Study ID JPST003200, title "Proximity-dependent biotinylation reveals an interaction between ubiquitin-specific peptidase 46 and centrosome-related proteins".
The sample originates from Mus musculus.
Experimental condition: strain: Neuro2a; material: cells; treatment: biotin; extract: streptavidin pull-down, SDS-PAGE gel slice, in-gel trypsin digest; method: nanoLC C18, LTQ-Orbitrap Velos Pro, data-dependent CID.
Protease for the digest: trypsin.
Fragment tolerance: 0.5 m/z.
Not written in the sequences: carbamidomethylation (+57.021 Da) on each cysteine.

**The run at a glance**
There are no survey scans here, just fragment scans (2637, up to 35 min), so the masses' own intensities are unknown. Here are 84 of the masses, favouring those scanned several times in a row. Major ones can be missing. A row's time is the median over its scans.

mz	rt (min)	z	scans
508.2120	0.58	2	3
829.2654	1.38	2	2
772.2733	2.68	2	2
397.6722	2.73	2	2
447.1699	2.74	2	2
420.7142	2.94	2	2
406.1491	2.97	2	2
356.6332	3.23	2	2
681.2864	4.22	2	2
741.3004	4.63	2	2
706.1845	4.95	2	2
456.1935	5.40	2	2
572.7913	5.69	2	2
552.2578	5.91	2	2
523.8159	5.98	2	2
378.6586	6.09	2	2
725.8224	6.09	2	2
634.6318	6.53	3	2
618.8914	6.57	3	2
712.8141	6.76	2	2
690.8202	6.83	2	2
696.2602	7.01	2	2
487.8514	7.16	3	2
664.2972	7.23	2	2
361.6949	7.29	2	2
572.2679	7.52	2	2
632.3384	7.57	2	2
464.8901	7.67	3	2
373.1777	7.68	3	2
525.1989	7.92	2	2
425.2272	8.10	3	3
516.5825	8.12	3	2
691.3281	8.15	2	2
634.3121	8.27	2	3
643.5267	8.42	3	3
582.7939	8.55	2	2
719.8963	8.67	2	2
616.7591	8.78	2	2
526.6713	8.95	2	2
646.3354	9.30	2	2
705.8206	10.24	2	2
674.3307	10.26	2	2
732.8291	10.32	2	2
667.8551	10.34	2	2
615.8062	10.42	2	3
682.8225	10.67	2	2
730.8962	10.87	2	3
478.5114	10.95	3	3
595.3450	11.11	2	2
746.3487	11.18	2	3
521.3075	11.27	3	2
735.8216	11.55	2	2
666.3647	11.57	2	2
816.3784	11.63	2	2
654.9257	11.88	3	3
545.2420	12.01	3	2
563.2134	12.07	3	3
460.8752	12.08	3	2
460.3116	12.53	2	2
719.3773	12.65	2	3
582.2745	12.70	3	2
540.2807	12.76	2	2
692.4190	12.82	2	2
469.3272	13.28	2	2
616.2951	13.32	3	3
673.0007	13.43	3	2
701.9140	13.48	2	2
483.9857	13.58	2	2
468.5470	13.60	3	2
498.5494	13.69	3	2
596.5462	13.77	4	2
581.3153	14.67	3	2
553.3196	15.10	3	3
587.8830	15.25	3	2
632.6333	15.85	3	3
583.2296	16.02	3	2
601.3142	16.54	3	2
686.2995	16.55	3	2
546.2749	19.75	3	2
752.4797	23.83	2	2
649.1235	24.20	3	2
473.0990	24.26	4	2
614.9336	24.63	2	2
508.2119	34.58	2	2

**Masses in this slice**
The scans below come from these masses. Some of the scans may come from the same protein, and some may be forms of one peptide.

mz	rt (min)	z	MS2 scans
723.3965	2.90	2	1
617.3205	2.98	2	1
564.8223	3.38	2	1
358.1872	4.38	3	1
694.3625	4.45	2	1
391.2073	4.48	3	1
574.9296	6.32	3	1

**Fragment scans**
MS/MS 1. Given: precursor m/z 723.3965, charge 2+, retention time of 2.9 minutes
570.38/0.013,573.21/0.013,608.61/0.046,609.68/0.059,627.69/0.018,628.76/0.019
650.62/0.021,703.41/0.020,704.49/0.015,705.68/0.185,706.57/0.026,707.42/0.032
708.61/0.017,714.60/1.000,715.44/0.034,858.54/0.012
Matched peaks: 707.42 y7-H2O | 708.61 y7-H2O M+1 | 714.60 prec-H2O^2+
Putative IDs:
* VIAHGKDHPTAATK [toss-up, 60%]

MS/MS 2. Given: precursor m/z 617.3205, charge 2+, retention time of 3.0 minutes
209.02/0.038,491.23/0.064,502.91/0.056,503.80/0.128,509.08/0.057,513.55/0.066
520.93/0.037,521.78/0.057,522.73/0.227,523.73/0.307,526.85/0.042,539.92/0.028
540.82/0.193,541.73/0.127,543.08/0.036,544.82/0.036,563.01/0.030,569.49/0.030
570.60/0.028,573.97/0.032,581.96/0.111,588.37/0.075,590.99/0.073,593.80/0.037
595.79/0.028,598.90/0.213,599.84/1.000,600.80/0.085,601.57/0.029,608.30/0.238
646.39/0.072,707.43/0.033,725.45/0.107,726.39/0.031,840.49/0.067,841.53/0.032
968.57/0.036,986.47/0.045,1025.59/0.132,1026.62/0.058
Matched peaks: 209.02 b2 | 513.55 y10^2+ | 581.96 y11^2+ | 588.37 y6 | 608.30 prec-H2O^2+ | 646.39 b6 | 707.43 y7-H2O | 725.45 y7 | 840.49 y8 | 841.53 y8 M+1 | 986.47 b10 | 1025.59 y10 | 1026.62 y10 M+1
Putative IDs:
* AHGKDHPTAATK [near certain, 99%]

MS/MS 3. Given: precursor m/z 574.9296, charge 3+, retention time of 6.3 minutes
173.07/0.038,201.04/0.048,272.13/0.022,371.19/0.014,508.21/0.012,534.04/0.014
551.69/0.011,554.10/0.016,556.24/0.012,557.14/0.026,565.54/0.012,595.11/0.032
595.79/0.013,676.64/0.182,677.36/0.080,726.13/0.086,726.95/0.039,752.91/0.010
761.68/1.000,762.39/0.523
Matched peaks: 173.07 a2 | 201.04 b2 | 272.13 b3 | 371.19 b4 | 595.11 y10^2+ | 676.64 y11^2+ | 726.13 y12^2+ | 761.68 y13^2+
Putative IDs:
* TVAVYSEQDTGQ(+0.98)MHR [toss-up, 40%]
* TVAVYSEQ(+0.98)DTGQMHR [toss-up, 40%]

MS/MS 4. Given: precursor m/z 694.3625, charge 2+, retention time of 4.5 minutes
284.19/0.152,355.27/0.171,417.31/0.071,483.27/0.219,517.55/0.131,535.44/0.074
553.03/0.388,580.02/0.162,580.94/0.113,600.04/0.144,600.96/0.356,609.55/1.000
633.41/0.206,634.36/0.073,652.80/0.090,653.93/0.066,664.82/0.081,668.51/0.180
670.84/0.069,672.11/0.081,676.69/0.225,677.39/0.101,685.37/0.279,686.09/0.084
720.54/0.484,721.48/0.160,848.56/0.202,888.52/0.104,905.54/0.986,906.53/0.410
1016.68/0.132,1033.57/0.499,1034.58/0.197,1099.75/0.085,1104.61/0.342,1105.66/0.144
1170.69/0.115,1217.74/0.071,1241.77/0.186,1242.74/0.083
Matched peaks: 284.19 b3 | 355.27 b4 | 417.31 y4 | 483.27 b5 | 517.55 y10^2+ | 553.03 y11^2+ | 609.55 y12^2+ | 633.41 y6 | 634.36 y6 M+1 | 668.51 b7 | 685.37 prec-H2O^2+ | 720.54 y7 | 721.48 y7 M+1 | 848.56 y8 | 888.52 y9-NH3 | 905.54 y9 | 906.53 y9 M+1 | 1033.57 y10 | 1034.58 y10 M+1 | 1099.75 b11 | 1104.61 y11 | 1105.66 y11 M+1 | 1170.69 b12 | 1217.74 y12 | 1241.77 b13 | 1242.74 b13 M+1
Putative IDs:
* AVLAQGQSSEQAAK [near certain, 99%]

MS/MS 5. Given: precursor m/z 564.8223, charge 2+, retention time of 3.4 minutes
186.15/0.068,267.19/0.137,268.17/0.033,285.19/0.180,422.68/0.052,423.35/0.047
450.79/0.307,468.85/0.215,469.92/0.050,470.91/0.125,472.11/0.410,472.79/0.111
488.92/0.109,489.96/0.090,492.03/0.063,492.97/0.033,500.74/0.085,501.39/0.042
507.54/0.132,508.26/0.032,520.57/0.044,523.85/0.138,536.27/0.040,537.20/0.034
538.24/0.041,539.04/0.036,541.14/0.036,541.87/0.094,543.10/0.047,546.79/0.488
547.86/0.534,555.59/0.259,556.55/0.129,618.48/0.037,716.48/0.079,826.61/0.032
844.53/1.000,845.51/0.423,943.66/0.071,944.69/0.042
Matched peaks: 186.15 b2 | 267.19 b3-H2O | 285.19 b3 | 422.68 y7^2+ | 472.11 y8^2+ | 536.27 y9^2+ | 618.48 y5 | 844.53 y7 | 845.51 y7 M+1 | 943.66 y8 | 944.69 y8 M+1
Putative IDs:
* GKVPEESVRK [near certain, 99%]

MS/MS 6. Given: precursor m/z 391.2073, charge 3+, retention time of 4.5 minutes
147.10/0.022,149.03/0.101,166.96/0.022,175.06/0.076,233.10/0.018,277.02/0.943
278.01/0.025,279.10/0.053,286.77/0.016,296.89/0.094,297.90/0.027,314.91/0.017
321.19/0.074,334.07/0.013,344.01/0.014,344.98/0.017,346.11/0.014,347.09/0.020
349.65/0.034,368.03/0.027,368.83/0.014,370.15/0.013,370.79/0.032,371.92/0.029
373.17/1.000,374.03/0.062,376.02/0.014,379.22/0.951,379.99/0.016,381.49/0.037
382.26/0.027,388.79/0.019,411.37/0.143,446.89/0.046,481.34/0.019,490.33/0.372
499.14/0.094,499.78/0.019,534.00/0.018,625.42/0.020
Matched peaks: 147.10 a2 | 411.37 y8-H2O^2+ | 490.33 b11-H2O^2+ or y10-H2O^2+ | 499.14 y10^2+ or b11^2+
Putative IDs:
* SSSAPVASPNVR [very likely, 85%]

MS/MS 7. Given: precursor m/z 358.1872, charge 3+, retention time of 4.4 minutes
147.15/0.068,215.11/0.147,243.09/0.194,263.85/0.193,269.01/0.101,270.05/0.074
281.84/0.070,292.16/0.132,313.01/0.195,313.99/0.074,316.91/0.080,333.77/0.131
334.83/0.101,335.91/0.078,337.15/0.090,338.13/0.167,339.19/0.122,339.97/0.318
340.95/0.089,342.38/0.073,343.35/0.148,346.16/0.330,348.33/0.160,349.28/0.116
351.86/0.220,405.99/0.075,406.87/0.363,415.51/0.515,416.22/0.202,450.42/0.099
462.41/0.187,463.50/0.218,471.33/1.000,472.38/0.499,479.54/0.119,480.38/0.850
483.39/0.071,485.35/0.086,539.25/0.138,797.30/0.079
Matched peaks: 147.15 y1 | 215.11 a2 | 243.09 b2 | 269.01 y4^2+ or b4^2+ | 333.77 b5^2+ | 342.38 y5^2+ | 415.51 y6^2+
Putative IDs:
* KNM(+15.99)FEFLK [toss-up, 55%]

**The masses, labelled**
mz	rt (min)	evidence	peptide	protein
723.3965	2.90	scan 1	VIAHGKDHPTAATK (uncertain)	Pc, if the peptide is right
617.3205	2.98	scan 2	AHGKDHPTAATK	Pc
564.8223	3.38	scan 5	GKVPEESVRK	Hdac6
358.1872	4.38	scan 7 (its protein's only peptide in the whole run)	KNM(+15.99)FEFLK (uncertain)	Cyp8b1, if the peptide is right (rests on one peptide)
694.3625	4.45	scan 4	AVLAQGQSSEQAAK	Hdac6
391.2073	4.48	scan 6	SSSAPVASPNVR	Pc
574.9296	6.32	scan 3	TVAVYSEQDTGQ(+0.98)MHR (site uncertain)	Pc

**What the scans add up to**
- Scans 2, 3 and 6: 3 peptides of Pyruvate carboxylase, mitochondrial (Pc, Q05920). These scans cover residues 19-30, 63-77 and 431-442 of its 1178 residues. Scan 1 may belong here too.
- Scans 4 and 5: 2 peptides of Protein deacetylase HDAC6 (Hdac6, Q9Z2V5). These scans cover residues 871-880 and 902-915 of its 1149 residues.